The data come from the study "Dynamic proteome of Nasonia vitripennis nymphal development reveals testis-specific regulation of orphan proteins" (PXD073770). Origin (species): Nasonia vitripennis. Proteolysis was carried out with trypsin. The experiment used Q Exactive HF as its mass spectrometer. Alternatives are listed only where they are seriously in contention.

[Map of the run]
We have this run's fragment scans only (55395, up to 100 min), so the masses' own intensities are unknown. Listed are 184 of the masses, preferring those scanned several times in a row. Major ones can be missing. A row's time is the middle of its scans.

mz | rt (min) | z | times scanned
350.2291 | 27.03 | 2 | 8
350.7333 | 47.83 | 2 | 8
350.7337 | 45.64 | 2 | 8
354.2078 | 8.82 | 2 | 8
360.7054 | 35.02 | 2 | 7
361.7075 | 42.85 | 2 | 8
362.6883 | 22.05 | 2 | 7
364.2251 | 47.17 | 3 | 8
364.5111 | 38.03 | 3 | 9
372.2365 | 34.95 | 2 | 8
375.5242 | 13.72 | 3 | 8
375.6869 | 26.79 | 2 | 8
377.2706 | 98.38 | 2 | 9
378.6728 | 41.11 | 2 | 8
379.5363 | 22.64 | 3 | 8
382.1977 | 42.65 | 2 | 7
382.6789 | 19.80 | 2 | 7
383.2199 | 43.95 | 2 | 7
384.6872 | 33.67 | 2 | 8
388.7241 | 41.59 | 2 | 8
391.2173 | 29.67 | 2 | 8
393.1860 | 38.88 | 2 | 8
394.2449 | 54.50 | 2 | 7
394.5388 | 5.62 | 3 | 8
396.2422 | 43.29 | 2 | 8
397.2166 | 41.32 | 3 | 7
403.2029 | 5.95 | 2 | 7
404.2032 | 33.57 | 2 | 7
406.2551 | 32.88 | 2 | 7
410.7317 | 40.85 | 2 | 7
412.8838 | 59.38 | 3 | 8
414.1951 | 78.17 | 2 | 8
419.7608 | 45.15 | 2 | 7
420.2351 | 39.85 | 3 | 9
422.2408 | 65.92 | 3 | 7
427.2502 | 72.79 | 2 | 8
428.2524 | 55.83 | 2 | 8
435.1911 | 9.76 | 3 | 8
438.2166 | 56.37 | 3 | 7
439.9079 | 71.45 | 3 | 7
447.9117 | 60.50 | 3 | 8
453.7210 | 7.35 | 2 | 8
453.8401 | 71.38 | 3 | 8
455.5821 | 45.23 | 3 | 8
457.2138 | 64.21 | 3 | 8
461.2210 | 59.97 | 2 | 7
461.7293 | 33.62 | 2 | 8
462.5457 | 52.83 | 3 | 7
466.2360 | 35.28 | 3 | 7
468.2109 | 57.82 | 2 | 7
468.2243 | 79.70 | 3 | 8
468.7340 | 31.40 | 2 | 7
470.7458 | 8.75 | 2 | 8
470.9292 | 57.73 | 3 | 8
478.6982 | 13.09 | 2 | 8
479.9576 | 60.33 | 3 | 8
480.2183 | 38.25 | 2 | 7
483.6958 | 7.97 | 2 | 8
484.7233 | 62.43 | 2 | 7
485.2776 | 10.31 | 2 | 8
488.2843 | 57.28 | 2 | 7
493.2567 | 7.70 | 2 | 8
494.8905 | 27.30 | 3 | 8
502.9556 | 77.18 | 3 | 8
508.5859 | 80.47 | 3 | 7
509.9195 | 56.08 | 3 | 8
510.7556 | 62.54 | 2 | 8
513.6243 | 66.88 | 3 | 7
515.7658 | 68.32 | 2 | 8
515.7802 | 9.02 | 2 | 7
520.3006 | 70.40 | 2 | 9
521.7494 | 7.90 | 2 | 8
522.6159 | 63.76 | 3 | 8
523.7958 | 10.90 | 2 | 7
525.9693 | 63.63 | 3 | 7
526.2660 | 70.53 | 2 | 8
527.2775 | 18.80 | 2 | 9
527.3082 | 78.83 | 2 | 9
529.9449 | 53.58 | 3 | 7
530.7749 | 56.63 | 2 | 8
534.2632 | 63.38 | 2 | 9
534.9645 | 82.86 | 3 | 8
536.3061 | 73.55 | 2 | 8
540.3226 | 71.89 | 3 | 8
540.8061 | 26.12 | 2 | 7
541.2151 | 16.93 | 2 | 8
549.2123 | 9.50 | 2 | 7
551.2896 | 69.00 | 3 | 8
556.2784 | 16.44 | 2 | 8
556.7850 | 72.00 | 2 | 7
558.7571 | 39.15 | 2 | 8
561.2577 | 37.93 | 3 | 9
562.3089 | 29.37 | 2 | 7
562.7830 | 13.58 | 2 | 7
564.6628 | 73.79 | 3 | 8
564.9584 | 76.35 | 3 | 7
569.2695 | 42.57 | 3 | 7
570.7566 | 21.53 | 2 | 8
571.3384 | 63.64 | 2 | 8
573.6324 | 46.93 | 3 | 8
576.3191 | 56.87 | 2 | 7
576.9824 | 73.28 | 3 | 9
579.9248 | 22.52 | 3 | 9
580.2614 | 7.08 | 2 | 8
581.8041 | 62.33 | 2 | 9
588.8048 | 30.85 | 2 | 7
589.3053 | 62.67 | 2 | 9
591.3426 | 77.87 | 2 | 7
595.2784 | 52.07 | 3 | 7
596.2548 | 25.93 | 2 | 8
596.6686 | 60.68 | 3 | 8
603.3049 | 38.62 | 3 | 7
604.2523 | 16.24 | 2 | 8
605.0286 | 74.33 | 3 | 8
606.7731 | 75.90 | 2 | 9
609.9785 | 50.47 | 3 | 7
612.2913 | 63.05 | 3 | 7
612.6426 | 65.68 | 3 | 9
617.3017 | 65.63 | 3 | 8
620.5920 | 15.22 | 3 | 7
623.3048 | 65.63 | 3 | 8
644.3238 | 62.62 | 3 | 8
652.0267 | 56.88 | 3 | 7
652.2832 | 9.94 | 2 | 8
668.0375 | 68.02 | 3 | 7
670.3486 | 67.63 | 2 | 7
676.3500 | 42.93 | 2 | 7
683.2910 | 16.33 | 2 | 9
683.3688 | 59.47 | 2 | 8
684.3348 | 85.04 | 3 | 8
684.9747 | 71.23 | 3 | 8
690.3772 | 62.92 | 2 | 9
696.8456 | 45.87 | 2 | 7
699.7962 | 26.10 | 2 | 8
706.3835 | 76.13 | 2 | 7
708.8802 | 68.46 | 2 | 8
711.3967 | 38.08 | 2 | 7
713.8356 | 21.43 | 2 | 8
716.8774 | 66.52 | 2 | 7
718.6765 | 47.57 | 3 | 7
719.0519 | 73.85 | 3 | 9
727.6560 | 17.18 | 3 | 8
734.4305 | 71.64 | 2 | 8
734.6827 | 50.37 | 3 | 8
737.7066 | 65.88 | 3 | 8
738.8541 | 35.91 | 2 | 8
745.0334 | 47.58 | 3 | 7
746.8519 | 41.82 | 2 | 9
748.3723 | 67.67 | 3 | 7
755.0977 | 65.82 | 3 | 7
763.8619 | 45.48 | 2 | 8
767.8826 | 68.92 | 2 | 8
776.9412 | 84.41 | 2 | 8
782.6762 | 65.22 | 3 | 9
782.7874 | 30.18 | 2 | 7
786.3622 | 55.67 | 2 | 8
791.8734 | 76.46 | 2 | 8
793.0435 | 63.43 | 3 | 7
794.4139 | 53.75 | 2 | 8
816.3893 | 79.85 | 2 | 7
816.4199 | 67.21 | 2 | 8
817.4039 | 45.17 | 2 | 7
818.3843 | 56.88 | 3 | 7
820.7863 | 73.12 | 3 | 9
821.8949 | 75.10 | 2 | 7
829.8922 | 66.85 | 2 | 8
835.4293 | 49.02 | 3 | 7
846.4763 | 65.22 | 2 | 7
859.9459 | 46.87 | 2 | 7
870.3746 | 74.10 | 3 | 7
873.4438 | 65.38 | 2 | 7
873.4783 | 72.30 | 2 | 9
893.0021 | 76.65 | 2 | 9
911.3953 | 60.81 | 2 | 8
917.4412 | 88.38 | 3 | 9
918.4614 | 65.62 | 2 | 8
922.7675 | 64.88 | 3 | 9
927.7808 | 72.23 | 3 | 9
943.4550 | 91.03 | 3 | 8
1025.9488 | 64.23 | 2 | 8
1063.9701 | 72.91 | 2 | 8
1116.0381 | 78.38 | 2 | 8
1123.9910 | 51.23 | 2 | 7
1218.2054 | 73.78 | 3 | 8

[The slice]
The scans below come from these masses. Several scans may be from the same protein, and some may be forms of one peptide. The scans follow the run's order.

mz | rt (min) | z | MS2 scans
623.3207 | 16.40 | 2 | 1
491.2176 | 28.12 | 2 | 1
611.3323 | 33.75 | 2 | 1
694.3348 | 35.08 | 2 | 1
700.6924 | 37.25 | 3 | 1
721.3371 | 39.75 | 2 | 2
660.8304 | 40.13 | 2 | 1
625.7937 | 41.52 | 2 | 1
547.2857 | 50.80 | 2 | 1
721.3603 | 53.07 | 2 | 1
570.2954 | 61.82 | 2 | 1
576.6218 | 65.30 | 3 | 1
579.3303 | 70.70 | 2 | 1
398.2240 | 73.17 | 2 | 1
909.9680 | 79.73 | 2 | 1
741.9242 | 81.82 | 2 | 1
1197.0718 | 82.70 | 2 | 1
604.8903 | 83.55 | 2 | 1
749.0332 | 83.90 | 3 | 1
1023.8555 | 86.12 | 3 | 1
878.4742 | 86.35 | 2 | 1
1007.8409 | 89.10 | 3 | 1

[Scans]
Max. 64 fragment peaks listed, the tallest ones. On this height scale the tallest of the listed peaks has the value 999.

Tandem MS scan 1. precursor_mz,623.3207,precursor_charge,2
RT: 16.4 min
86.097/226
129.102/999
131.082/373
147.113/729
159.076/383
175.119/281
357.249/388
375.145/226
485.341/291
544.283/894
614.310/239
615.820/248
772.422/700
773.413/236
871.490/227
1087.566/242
Fragment assignments:
y1	147.113
y3	357.249
y4	485.341
y7	772.422
y8	871.490
y10	1087.566
y10²⁺	544.283
b2	159.076
b4	375.145
y1-H2O	129.102
a2	131.082
p-H2O²⁺	614.310
L/I immonium	86.097
Suggested sequence: SATDVDGDKPIK (0.99)

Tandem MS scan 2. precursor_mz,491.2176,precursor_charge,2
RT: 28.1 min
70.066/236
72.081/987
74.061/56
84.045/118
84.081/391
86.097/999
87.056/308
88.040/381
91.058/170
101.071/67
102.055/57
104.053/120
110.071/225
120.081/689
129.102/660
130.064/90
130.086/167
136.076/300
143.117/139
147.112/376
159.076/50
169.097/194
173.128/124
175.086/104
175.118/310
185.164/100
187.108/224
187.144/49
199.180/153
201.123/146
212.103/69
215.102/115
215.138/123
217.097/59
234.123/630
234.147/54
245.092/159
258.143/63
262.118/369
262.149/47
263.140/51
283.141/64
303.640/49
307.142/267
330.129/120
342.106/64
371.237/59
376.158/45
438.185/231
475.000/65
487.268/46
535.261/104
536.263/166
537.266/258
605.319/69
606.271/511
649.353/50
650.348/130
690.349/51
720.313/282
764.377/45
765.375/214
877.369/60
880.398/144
Fragment assignments:
y1	147.112
y2	307.142
y3	438.185
y5	606.271
y5²⁺	303.640
y6	720.313
b2	262.118
b3	376.158
y1-H2O	129.102
y1-NH3	130.086
b2-NH3	245.092
a1	87.056
a2	234.123
internal NPA	283.141
P immonium	70.066
K-NH3 immonium	84.081
M immonium	104.053
F immonium	120.081
Suggested sequence: NFNPAMC[Carbamidomethyl]K (0.99)

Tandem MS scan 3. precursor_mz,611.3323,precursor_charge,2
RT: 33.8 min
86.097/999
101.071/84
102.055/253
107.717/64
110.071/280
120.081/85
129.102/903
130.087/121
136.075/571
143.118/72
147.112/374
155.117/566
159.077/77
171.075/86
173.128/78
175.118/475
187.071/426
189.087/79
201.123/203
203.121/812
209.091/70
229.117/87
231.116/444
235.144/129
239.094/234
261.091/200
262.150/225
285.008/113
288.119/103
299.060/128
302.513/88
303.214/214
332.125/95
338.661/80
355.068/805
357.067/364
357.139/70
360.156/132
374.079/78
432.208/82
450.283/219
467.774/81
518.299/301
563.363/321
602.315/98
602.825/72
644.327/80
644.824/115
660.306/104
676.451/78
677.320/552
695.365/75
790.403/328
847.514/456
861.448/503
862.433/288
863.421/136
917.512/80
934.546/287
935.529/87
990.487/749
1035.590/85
Fragment assignments:
y1	147.112
y2	303.214
y3	450.283
y4	563.363
y5	676.451
y7	847.514
y8	934.546
y8²⁺	467.774
y9	1035.590
y9²⁺	518.299
b2	187.071
b3	288.119
y1-H2O	129.102
y1-NH3	130.087
y8-NH3	917.512
b4-H2O	357.139
a2	159.077
p-NH3²⁺	602.825
L/I immonium	86.097
F immonium	120.081
Suggested sequence: ADTSGNLIFRK (0.99)

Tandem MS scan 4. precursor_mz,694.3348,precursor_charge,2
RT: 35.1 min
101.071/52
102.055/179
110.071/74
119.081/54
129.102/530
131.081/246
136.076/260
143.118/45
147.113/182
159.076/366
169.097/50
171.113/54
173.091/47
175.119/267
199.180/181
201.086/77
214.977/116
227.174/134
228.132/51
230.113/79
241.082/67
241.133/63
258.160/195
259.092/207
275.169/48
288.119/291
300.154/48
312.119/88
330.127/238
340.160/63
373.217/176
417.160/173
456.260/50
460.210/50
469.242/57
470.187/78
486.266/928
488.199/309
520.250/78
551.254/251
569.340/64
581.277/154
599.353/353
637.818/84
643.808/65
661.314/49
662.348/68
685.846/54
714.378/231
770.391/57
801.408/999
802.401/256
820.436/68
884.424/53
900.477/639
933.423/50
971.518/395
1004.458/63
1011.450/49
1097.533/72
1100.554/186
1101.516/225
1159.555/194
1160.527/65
Fragment assignments:
y1	147.113
y3	275.169
y5	486.266
y6	599.353
y7	714.378
y8	801.408
y9	900.477
y10	971.518
y11	1100.554
b2	159.076
b3	288.119
b4	417.160
b5	488.199
y1-H2O	129.102
y5-NH3	469.242
b5-H2O	470.187
a2	131.081
internal AV-CO	143.118
internal AV	171.113
internal AE-CO	173.091
internal AE	201.086
internal EE-H2O	241.082
internal EE	259.092
internal EAV	300.154
internal AEE-H2O	312.119
internal AEE	330.127
internal PNGA	340.160
E immonium	102.055
Suggested sequence: SAEEAVSDIPNGAK (0.90)

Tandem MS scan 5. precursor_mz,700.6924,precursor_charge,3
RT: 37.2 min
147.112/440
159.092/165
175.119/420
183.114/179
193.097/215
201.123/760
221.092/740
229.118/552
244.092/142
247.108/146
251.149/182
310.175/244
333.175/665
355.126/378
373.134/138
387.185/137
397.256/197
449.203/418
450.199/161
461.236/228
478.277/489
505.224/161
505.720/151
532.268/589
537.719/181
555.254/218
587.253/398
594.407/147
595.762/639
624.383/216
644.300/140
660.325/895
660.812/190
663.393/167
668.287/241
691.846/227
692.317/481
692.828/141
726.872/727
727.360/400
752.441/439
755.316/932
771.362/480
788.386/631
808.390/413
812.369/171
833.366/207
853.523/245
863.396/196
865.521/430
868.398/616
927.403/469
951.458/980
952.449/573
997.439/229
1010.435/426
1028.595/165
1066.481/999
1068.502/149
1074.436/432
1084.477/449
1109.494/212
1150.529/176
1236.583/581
Fragment assignments:
y1	147.112
y4	505.224
y5	668.287
y6	755.316
y7	868.398
y8	997.439
y9	1084.477
b5	594.407
b8	853.523
Suggested sequence: KRPLVTTGYSELSYNEDK (0.99)
Looks chimeric with: YGLDYQQAQGEK (2+), giving b2 221.092, y3 333.175, b4 449.203, y4 461.236, y5 532.268, y6 660.325, y7 788.386, y9 1066.481, y11 1236.583

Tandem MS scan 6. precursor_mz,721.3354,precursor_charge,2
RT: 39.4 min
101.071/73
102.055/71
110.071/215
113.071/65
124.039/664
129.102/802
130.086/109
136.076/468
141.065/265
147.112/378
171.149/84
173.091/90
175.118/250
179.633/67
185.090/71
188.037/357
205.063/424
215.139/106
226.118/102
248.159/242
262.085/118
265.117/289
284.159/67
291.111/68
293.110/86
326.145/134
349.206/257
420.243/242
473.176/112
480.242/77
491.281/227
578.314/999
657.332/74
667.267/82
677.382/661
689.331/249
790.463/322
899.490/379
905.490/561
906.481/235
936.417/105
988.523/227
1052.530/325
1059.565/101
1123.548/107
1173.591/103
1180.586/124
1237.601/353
Fragment assignments:
y1	147.112
y2	248.159
y3	349.206
y4	420.243
y5	491.281
y6	578.314
y7	677.382
y8	790.463
y9	905.490
y10	1052.530
y12	1180.586
y13	1237.601
b2	205.063
b3	262.085
y1-H2O	129.102
y1-NH3	130.086
y10-CH4SO	988.523
y11-CH4SO	1059.565
b2-CH4SO	141.065
b5-CH4SO	326.145
b6-CH4SO	473.176
p-CH4SO²⁺	689.331
internal AT	173.091
Suggested sequence: GM[Oxidation]GGAM[Oxidation]DLVSAATTK (0.99)

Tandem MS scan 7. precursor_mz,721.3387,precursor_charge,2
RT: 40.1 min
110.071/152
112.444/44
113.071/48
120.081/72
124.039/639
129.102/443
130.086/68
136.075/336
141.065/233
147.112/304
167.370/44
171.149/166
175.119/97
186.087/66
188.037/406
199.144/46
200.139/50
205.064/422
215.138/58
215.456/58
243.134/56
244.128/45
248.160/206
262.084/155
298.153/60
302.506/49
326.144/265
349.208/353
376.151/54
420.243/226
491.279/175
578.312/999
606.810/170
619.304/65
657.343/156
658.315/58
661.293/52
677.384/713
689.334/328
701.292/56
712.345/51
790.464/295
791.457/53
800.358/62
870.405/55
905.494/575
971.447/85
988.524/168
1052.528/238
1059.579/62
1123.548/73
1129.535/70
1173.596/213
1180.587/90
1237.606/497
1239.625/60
The same precursor as scan 6. Recurring here: scan 6's y5, y6, y7, y8, y9, y10, y12 and y13.
Fragment assignments:
y1	147.112
y2	248.160
y3	349.208
y4	420.243
y5	491.279
y6	578.312
y7	677.384
y8	790.464
y9	905.494
y10	1052.528
y11	1123.548
y12	1180.587
y13	1237.606
y13²⁺	619.304
b2	205.064
b3	262.084
y1-H2O	129.102
y1-NH3	130.086
y10-CH4SO	988.524
b2-CH4SO	141.065
b5-CH4SO	326.144
b8-CH4SO	701.292
b9-CH4SO	800.358
p-CH4SO²⁺	689.334
internal GGA	186.087
internal AAT	244.128
internal M[Oxidation]DL	376.151
Suggested sequence: GM[Oxidation]GGAM[Oxidation]DLVSAATTK (0.99)

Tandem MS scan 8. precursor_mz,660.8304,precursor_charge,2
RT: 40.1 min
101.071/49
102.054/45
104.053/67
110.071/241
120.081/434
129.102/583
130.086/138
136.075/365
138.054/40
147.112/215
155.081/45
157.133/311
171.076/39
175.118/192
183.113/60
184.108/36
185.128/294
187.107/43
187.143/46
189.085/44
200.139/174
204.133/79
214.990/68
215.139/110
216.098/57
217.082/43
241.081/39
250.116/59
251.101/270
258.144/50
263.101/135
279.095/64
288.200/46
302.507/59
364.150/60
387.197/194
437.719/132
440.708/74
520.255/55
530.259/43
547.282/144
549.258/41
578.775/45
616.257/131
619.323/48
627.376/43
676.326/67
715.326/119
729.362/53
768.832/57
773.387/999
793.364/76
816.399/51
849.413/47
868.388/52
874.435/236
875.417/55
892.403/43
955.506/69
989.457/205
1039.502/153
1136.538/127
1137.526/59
Fragment assignments:
y1	175.118
y5	619.323
y6	676.326
y7	773.387
y7²⁺	387.197
y8	874.435
y8²⁺	437.719
y9	989.457
y10	1136.538
b2	185.128
b5-H2O	530.259
a2	157.133
internal PG	155.081
internal DT-CO	189.085
internal SQ	216.098
internal DT	217.082
internal FD	263.101
internal FDT	364.150
Q immonium	101.071
F immonium	120.081
Suggested sequence: LAFDTPGSQTQR (0.99)

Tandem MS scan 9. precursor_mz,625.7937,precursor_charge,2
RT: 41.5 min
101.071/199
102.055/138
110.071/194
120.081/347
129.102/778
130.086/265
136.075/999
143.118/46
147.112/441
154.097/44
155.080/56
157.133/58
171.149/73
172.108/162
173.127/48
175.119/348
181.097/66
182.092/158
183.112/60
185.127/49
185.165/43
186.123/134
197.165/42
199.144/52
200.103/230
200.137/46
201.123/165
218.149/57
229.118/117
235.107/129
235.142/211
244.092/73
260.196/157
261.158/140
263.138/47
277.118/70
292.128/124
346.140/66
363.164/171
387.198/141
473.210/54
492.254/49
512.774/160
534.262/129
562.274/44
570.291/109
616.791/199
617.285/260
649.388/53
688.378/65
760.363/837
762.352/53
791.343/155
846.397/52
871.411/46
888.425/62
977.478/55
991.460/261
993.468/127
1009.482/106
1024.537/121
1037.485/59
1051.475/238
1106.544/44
Fragment assignments:
y1	175.119
y3	387.198
y4	534.262
y6	760.363
y7	888.425
y8	1051.475
b2	200.103
b3	363.164
b2-H2O	182.092
b3-NH3	346.140
b4-H2O	473.210
a1	101.071
a2	172.108
p-H2O²⁺	616.791
p-NH3²⁺	617.285
internal AY	235.107
internal EF	277.118
internal YQ	292.128
E immonium	102.055
F immonium	120.081
Y immonium	136.075
Suggested sequence: QAYQPEFPDR (0.99)

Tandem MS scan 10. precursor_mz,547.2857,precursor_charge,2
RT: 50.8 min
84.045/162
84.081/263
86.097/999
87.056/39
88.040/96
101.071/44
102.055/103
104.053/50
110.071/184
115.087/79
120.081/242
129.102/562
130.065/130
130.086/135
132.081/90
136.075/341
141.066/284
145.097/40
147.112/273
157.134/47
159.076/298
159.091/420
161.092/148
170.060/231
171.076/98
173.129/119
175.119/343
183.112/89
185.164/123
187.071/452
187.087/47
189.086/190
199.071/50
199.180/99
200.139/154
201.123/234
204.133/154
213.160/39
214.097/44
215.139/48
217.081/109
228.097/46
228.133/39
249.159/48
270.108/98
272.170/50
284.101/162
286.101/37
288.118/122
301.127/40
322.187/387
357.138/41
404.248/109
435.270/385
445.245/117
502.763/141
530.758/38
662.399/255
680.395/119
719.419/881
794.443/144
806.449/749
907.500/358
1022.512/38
Compared with scan 3, the neutral mass is about 128.09 Da lighter. Recurring here: that scan's b2 and b3. Shifted by that mass: that scan's y2 to 175.119 (y1 here), y3 to 322.187 (y2 here), y4 to 435.270 (y3 here), y7 to 719.419 (y6 here), y8 to 806.449 (y7 here).
Fragment assignments:
y1	175.119
y2	322.187
y3	435.270
y5	662.399
y6	719.419
y7	806.449
y8	907.500
b2	187.071
b3	288.118
y8-H2O²⁺	445.245
y9-H2O²⁺	502.763
b3-H2O	270.108
b4-H2O	357.138
a2	159.076
internal TS-CO	161.092
internal TS-H2O	171.076
internal TS	189.086
internal DT-H2O	199.071
internal NL-CO	200.139
internal DT	217.081
internal NL	228.133
L/I immonium	86.097
N immonium	87.056
D immonium	88.040
F immonium	120.081
Suggested sequence: ADTSGNLIFR (0.99)

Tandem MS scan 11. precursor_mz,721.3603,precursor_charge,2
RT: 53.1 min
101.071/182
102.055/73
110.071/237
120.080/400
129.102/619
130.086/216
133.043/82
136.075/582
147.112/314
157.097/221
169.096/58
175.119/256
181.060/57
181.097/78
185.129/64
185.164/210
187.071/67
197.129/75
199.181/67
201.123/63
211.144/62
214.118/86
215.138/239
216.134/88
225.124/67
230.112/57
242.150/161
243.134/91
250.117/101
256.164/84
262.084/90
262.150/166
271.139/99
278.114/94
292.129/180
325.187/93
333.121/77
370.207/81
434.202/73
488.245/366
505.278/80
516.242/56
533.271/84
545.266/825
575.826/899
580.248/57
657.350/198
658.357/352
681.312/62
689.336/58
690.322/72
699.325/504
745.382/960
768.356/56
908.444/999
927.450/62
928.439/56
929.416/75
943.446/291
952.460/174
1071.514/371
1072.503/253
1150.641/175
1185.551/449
Fragment assignments:
y1	175.119
y2	262.150
y4	488.245
y5	545.266
y7	745.382
y8	908.444
y9	1071.514
y10	1185.551
b2	157.097
b3	256.164
b4	370.207
b5	533.271
b5-NH3	516.242
a2	129.102
a5	505.278
internal SI	201.123
internal VN	214.118
internal NY-CO	250.117
internal GVN	271.139
internal NY	278.114
internal GVNY	434.202
E immonium	102.055
Y immonium	136.075
Suggested sequence: VGVNYYSIGPESR selected as M+1 (0.99)

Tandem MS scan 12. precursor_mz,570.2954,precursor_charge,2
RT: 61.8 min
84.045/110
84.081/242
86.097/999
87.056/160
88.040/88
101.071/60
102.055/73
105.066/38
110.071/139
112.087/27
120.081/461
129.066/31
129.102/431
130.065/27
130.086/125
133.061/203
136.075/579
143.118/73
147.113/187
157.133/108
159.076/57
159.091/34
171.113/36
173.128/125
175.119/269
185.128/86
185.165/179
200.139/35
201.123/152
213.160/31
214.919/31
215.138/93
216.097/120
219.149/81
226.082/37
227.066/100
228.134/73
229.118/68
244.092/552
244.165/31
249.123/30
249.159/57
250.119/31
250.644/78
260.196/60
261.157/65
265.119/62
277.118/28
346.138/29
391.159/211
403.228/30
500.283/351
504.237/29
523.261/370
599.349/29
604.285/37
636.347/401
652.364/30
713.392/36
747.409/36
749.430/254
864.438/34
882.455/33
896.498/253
Fragment assignments:
y1	175.119
y4	523.261
y5	636.347
y6	749.430
y7	896.498
b2	244.092
b3	391.159
b2-H2O	226.082
b2-NH3	227.066
a1	88.040
a2	216.097
internal IG-CO	143.118
internal IG	171.113
internal FL	261.157
Q-NH3 immonium	84.045
L/I immonium	86.097
Q immonium	101.071
R-NH3 immonium	112.087
F immonium	120.081
Y immonium	136.075
Suggested sequence: DQFLIGQYR (0.99)

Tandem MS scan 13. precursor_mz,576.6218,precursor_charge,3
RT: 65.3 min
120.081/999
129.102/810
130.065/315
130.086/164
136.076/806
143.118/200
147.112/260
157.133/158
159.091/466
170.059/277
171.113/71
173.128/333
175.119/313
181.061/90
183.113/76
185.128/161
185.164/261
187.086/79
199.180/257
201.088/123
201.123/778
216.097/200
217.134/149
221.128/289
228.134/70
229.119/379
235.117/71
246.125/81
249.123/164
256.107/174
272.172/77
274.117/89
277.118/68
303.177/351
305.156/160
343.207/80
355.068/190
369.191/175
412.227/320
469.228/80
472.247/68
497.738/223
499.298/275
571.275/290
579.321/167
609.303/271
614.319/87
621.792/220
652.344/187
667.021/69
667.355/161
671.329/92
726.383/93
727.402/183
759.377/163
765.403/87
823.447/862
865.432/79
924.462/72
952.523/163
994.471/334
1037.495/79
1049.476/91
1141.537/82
Fragment assignments:
y1	175.119
y2	272.172
y3	343.207
y4	472.247
y5	609.303
y5²⁺	305.156
y7	765.403
y9²⁺	469.228
y10	994.471
y10²⁺	497.738
y11	1141.537
y11²⁺	571.275
y12²⁺	621.792
y13²⁺	671.329
b2	274.117
b2-H2O	256.107
b3-H2O	369.191
a2	246.125
F immonium	120.081
W immonium	159.091
Suggested sequence: WSLVTFGGDGVHEAPR (0.99)

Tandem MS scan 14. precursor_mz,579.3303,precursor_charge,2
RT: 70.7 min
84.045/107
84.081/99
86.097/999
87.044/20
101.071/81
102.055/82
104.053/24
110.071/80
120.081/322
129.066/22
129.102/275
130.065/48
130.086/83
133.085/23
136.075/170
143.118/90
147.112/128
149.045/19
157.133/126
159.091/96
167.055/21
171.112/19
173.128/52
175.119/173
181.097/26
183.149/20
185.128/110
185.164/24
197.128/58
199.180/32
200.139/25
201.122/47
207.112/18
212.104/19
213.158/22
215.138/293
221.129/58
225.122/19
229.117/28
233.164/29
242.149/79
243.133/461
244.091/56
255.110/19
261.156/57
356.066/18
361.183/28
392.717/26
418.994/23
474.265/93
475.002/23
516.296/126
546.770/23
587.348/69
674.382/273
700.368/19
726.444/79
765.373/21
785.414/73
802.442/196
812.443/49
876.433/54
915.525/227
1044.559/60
Fragment assignments:
y1	175.119
y3	361.183
y4	474.265
y5	587.348
y6	674.382
y7	802.442
y8	915.525
y9	1044.559
b2	243.133
y7-NH3	785.414
y7-H2O²⁺	392.717
b2-H2O	225.122
a2	215.138
internal LA-CO	157.133
internal SL-CO	173.128
internal LA	185.128
internal SL	201.122
internal IQ	242.149
E-H2O immonium	84.045
L/I immonium	86.097
Q immonium	101.071
E immonium	102.055
Suggested sequence: IEIQSLLADR (0.99)

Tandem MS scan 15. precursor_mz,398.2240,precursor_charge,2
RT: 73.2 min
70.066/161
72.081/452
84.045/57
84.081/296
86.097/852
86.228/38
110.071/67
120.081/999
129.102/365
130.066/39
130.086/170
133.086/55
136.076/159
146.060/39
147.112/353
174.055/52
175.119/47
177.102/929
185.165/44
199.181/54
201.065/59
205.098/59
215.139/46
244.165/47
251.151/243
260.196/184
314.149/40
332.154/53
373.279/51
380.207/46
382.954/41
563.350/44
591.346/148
Fragment assignments:
y1	147.112
y2	260.196
y3	373.279
y5	591.346
b2	205.098
y1-H2O	129.102
y1-NH3	130.086
a2	177.102
K-NH3 immonium	84.081
L/I immonium	86.097
F immonium	120.081
Suggested sequence: GFM[Oxidation]AILK (0.55) or none of these (0.45)

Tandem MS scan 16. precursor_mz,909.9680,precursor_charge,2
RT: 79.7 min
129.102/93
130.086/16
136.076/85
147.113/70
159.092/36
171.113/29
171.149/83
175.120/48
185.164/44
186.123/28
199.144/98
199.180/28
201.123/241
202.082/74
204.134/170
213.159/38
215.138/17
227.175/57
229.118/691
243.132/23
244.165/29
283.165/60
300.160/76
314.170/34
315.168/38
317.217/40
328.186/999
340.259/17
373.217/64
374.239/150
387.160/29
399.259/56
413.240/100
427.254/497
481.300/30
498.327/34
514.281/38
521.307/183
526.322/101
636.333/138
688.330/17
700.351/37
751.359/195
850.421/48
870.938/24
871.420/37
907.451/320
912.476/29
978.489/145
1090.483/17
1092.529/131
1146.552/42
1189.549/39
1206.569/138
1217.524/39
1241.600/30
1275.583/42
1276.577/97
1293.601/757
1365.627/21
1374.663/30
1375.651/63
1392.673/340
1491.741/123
Fragment assignments:
y1	147.113
y2	204.134
y3	317.217
y4	374.239
y5	521.307
y6	636.333
y7	751.359
y8	850.421
y9	907.451
y10	978.489
y11	1092.529
y12	1206.569
y13	1293.601
y14	1392.673
y15	1491.741
b2	229.118
b3	328.186
b4	427.254
b5	526.322
b9	912.476
y1-H2O	129.102
y1-NH3	130.086
y2-H2O	186.123
y12-NH3	1189.549
y13-H2O	1275.583
y13-NH3	1276.577
y14-H2O	1374.663
y14-NH3	1375.651
y14-NH3²⁺	688.330
a2	201.123
a4	399.259
a5	498.327
internal GL	171.113
internal VV-CO	171.149
internal LV-CO	185.164
internal VV	199.144
internal SN	202.082
internal LV	213.159
internal SNNA	387.160
Suggested sequence: DLVVVSNNAGVDDFGLGK (0.99)

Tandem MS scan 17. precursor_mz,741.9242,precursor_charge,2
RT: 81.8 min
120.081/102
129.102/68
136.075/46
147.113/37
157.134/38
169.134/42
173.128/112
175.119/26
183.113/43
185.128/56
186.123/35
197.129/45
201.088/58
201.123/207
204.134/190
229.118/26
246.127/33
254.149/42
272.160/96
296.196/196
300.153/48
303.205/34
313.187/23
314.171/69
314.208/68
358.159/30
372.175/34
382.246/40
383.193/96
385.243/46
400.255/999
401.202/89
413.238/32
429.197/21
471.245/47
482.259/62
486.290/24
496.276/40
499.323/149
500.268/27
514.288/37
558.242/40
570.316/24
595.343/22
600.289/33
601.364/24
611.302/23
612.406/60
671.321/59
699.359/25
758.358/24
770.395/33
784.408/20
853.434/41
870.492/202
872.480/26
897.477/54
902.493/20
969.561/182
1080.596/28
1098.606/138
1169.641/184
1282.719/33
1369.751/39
Fragment assignments:
y1	147.113
y2	204.134
y3	303.205
y4	400.255
y5	499.323
y6	612.406
y8	870.492
y9	969.561
y10	1098.606
y11	1169.641
y12	1282.719
y13	1369.751
b2	201.123
b3	314.208
b4	385.243
b5	514.288
y1-H2O	129.102
y2-H2O	186.123
y4-H2O	382.246
y10-H2O	1080.596
b2-H2O	183.113
b3-H2O	296.196
b5-H2O	496.276
b6-H2O	595.343
b8-H2O	853.434
a2	173.128
a5	486.290
internal IA-CO	157.134
internal VP-CO	169.134
internal IA	185.128
internal VP	197.129
internal AE	201.088
internal EV	229.118
internal PVG	254.149
internal SIA	272.160
internal AEV	300.153
internal IAE	314.171
internal EVE	358.159
internal EEI	372.175
internal SIAE	401.202
internal IAEV	413.238
internal AEVE	429.197
internal VEEI	471.245
Suggested sequence: ISIAEVEEIVPVGK (0.99)

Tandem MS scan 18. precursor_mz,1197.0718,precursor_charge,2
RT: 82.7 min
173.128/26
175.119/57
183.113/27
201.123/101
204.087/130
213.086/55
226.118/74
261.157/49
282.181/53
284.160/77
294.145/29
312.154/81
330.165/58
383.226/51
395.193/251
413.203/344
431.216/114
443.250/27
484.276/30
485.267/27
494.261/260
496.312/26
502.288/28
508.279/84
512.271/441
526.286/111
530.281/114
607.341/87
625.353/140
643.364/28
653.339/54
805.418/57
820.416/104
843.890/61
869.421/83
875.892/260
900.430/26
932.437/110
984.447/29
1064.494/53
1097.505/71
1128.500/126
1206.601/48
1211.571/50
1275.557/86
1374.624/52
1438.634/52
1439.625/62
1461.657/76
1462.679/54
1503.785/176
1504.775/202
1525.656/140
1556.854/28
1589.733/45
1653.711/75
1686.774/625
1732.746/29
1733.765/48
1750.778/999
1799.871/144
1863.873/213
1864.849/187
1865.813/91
Fragment assignments:
y1	175.119
y5	653.339
y7	869.421
y8	984.447
y10	1128.500
y11	1275.557
y12	1438.634
y13	1525.656
y15	1653.711
y16	1750.778
y16²⁺	875.892
y17	1863.873
y17²⁺	932.437
b3	330.165
b4	431.216
b5	530.281
b6	643.364
y7-CH4SO	805.418
y11-CH4SO	1211.571
y13-CH4SO	1461.657
y15-CH4SO	1589.733
y16-CH4SO	1686.774
y16-H2O	1732.746
y16-NH3	1733.765
y16-CH4SO²⁺	843.890
y17-CH4SO	1799.871
y17-CH4SO²⁺	900.430
b2-H2O	213.086
b3-H2O	312.154
b4-H2O	413.203
b5-H2O	512.271
b6-H2O	625.353
a5	502.288
internal TV-CO	173.128
internal TV-H2O	183.113
internal TV	201.123
internal PGA	226.118
Suggested sequence: ETVTVLPGASYFGSDESFAM[Oxidation]IR (0.99)

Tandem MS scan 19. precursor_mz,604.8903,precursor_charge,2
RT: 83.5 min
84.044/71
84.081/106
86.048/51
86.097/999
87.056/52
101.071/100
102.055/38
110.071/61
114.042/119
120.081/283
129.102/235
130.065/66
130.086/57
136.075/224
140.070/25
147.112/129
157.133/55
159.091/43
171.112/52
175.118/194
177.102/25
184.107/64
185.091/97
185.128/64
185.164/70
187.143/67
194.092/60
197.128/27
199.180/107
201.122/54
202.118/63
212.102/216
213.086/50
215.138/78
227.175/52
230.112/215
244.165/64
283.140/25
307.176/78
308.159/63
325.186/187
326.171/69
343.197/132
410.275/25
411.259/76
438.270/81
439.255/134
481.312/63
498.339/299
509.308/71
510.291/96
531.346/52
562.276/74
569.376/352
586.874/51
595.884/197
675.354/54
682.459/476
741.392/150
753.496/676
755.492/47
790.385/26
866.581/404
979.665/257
Fragment assignments:
y1	175.118
y4	498.339
y5	569.376
y6	682.459
y7	753.496
y8	866.581
y9	979.665
b2	230.112
b3	343.197
y4-NH3	481.312
b2-H2O	212.102
b2-NH3	213.086
b3-H2O	325.186
b3-NH3	326.171
b4-H2O	438.270
b4-NH3	439.255
b5-H2O	509.308
b5-NH3	510.291
a1	101.071
a2	202.118
p-H2O²⁺	595.884
internal LA-CO	157.133
internal LA	185.128
internal TL-CO	187.143
internal TL-H2O	197.128
internal LL-CO	199.180
internal TL	215.138
internal LL	227.175
Q-NH3 immonium	84.044
L/I immonium	86.097
Suggested sequence: QTLLALAPLLR (0.99)

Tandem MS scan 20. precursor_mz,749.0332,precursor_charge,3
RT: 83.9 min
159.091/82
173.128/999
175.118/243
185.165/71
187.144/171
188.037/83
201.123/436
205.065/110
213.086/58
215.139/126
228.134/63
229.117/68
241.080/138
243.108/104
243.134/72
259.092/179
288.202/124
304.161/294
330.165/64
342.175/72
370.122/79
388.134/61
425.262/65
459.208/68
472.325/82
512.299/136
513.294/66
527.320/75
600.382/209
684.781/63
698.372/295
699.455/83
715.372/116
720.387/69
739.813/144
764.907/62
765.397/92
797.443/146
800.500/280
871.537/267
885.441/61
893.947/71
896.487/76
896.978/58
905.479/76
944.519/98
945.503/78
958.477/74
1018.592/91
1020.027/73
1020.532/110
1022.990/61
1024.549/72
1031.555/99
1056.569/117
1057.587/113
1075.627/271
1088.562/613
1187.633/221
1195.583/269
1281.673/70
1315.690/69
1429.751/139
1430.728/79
Fragment assignments:
y1	175.118
y2	288.202
y3	425.262
y4	512.299
y5	698.372
y6	797.443
y7	944.519
y8	1031.555
y9	1088.562
y10	1187.633
y11	1315.690
y12	1429.751
y12²⁺	715.372
y13²⁺	764.907
y15²⁺	893.947
y16²⁺	958.477
y17²⁺	1022.990
b2	201.123
b3	330.165
b4	459.208
y15-NH3²⁺	885.441
a2	173.128
internal LE-CO	215.139
internal QV	228.134
internal EV	229.117
internal EE-H2O	241.080
internal NQ	243.108
internal LE	243.134
internal EE	259.092
internal VNQ	342.175
internal EEE-H2O	370.122
internal EEE	388.134
W immonium	159.091
Suggested sequence: SLEEEEVNQVGSFVWSHLR (0.99)

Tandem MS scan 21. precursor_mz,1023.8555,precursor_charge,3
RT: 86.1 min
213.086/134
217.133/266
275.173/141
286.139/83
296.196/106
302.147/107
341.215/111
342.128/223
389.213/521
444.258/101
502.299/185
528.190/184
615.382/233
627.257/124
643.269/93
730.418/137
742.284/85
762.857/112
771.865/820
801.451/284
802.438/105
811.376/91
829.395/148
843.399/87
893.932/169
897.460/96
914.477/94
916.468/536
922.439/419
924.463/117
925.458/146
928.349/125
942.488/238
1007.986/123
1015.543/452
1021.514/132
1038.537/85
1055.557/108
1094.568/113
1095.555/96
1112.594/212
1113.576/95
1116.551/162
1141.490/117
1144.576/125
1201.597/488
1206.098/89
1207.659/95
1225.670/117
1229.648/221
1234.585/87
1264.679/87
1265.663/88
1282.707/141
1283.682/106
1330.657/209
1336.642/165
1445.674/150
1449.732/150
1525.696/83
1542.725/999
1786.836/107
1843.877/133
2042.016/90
Fragment assignments:
y3	275.173
y4	389.213
y5	502.299
y6	615.382
y7	730.418
y8	801.451
y9	916.468
y10	1015.543
y11	1144.576
y12	1201.597
y13	1330.657
y14	1445.674
y15	1542.725
y15²⁺	771.865
y17	1786.836
y17²⁺	893.932
y18	1843.877
y18²⁺	922.439
y24²⁺	1206.098
b8	829.395
b9	942.488
b10	1055.557
b11	1112.594
b12	1225.670
b13	1282.707
y15-NH3	1525.696
y15-H2O²⁺	762.857
b3-H2O	296.196
b9-H2O	924.463
b9-NH3	925.458
b10-NH3	1038.537
b11-H2O	1094.568
b11-NH3	1095.555
b12-H2O	1207.659
b13-H2O	1264.679
b13-NH3	1265.663
internal PD	213.086
internal GEV	286.139
internal GPF	302.147
internal LIN	341.215
internal PDE	342.128
internal PDEGE	528.190
internal PDEGEV	627.257
internal PFPDEG	643.269
Suggested sequence: VTLQSENGILGLGPFPDEGEVDADLINAGK selected as M+1 (0.99)

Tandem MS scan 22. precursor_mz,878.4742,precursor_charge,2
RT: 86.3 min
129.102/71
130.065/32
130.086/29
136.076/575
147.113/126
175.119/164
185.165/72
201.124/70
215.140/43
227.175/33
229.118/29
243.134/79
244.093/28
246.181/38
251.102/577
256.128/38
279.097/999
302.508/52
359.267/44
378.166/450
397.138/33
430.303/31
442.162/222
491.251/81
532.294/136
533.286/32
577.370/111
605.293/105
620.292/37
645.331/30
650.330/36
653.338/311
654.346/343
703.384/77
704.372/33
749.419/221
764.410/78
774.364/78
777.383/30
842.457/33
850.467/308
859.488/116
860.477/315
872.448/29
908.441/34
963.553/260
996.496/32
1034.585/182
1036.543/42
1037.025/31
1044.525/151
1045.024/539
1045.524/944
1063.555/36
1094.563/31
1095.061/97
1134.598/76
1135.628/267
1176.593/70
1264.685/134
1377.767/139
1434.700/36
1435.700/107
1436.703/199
Fragment assignments:
y1	147.113
y2	246.181
y3	359.267
y4	430.303
y5	577.370
y7	749.419
y8	850.467
y9	963.553
y10	1034.585
y11	1135.628
y12	1264.685
y13	1377.767
b2	279.097
b3	378.166
b4	491.251
b5	620.292
y1-H2O	129.102
y1-NH3	130.086
b7-H2O	774.364
b10-H2O	1045.524
a2	251.102
internal IT	215.140
internal LE	243.134
Y immonium	136.076
Suggested sequence: DYVLETAITGDFALVK selected as M+1 (0.90)

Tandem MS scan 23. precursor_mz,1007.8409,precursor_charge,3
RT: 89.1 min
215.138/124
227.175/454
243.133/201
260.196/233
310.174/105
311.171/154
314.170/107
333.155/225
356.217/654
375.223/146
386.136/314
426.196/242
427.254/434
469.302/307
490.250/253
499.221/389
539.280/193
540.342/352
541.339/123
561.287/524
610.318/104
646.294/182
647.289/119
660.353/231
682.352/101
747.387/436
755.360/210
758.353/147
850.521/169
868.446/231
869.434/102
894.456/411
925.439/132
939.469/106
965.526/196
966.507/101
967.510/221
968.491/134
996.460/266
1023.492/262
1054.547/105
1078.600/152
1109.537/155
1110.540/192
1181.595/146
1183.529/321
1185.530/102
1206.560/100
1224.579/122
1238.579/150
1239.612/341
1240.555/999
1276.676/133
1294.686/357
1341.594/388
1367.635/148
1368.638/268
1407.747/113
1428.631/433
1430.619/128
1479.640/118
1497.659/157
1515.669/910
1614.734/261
Fragment assignments:
y2	260.196
y3	375.223
y4	490.250
y5	561.287
y6	660.353
y7	747.387
y8	894.456
y9	1023.492
y10	1183.529
y11	1240.555
y12	1341.594
y13	1428.631
y14	1515.669
y15	1614.734
b2	227.175
b3	356.217
b4	469.302
b5	540.342
b9	965.526
b10	1078.600
b12	1294.686
y14-H2O	1497.659
b12-H2O	1276.676
internal IE-CO	215.138
internal IE	243.133
internal PNV	311.171
internal EIA	314.170
internal PNVD	426.196
internal IEIA	427.254
internal PNVDI	539.280
Suggested sequence: LIEIAPNVDISEIVSSTGC[Carbamidomethyl]EFSVADDLK (0.99)

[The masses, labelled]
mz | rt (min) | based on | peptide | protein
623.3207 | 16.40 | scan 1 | SATDVDGDKPIK | Apolipophorins (A0A7M7T6M4)
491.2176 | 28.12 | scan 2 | NFNPAMC[Carbamidomethyl]K | Succinyl-CoA:3-ketoacid-coenzyme A transferase (A0A7M7LMG6)
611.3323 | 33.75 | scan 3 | ADTSGNLIFRK | Succinyl-CoA:3-ketoacid-coenzyme A transferase (A0A7M7LMG6)
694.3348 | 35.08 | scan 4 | SAEEAVSDIPNGAK | Succinyl-CoA:3-ketoacid-coenzyme A transferase (A0A7M7LMG6)
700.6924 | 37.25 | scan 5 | KRPLVTTGYSELSYNEDK | Apolipophorins (A0A7M7T6M4)
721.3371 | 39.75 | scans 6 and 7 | GM[Oxidation]GGAM[Oxidation]DLVSAATTK | Succinyl-CoA:3-ketoacid-coenzyme A transferase (A0A7M7LMG6)
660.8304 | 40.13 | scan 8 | LAFDTPGSQTQR | Apolipophorins (A0A7M7T6M4)
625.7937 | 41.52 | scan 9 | QAYQPEFPDR | Apolipophorins (A0A7M7T6M4)
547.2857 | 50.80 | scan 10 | ADTSGNLIFR | Succinyl-CoA:3-ketoacid-coenzyme A transferase (A0A7M7LMG6)
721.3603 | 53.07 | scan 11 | VGVNYYSIGPESR selected as M+1 | Apolipophorins (A0A7M7T6M4)
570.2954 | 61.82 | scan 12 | DQFLIGQYR | Apolipophorins (A0A7M7T6M4)
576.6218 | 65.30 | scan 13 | WSLVTFGGDGVHEAPR | Apolipophorins (A0A7M7T6M4)
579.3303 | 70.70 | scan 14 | IEIQSLLADR | Apolipophorins (A0A7M7T6M4)
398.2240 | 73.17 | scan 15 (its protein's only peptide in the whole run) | GFM[Oxidation]AILK (uncertain) | G-protein coupled receptors family 1 profile domain-containing protein (A0A7M7G5A6), if the peptide is right (rests on one peptide)
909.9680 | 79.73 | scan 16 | DLVVVSNNAGVDDFGLGK | Succinyl-CoA:3-ketoacid-coenzyme A transferase (A0A7M7LMG6)
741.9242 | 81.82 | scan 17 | ISIAEVEEIVPVGK | Succinyl-CoA:3-ketoacid-coenzyme A transferase (A0A7M7LMG6)
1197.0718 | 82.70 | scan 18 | ETVTVLPGASYFGSDESFAM[Oxidation]IR | Succinyl-CoA:3-ketoacid-coenzyme A transferase (A0A7M7LMG6)
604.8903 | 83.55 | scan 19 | QTLLALAPLLR | Apolipophorins (A0A7M7T6M4)
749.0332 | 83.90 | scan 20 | SLEEEEVNQVGSFVWSHLR | Apolipophorins (A0A7M7T6M4)
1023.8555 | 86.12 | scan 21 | VTLQSENGILGLGPFPDEGEVDADLINAGK selected as M+1 | Succinyl-CoA:3-ketoacid-coenzyme A transferase (A0A7M7LMG6)
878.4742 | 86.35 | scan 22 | DYVLETAITGDFALVK selected as M+1 | Succinyl-CoA:3-ketoacid-coenzyme A transferase (A0A7M7LMG6)
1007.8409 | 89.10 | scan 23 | LIEIAPNVDISEIVSSTGC[Carbamidomethyl]EFSVADDLK | Succinyl-CoA:3-ketoacid-coenzyme A transferase (A0A7M7LMG6)

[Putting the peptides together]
- Scans 1, 5, 8, 9, 11, 12, 13, 14, 19 and 20: 10 peptides of Apolipophorins (A0A7M7T6M4). These scans cover residues 109-118, 448-458, 580-588, 619-637, 648-657, 1077-1088, 1344-1356, 2388-2399, 2808-2825 and 4049-4064 of its 4318 residues.
- Scans 2, 3, 4, 6, 7, 10, 16, 17, 18, 21, 22 and 23: 11 peptides of Succinyl-CoA:3-ketoacid-coenzyme A transferase (A0A7M7LMG6). These scans cover residues 63-76, 102-119, 214-229, 233-243, 247-254, 258-271, 355-406, 438-452 and 502-529 of its 541 residues.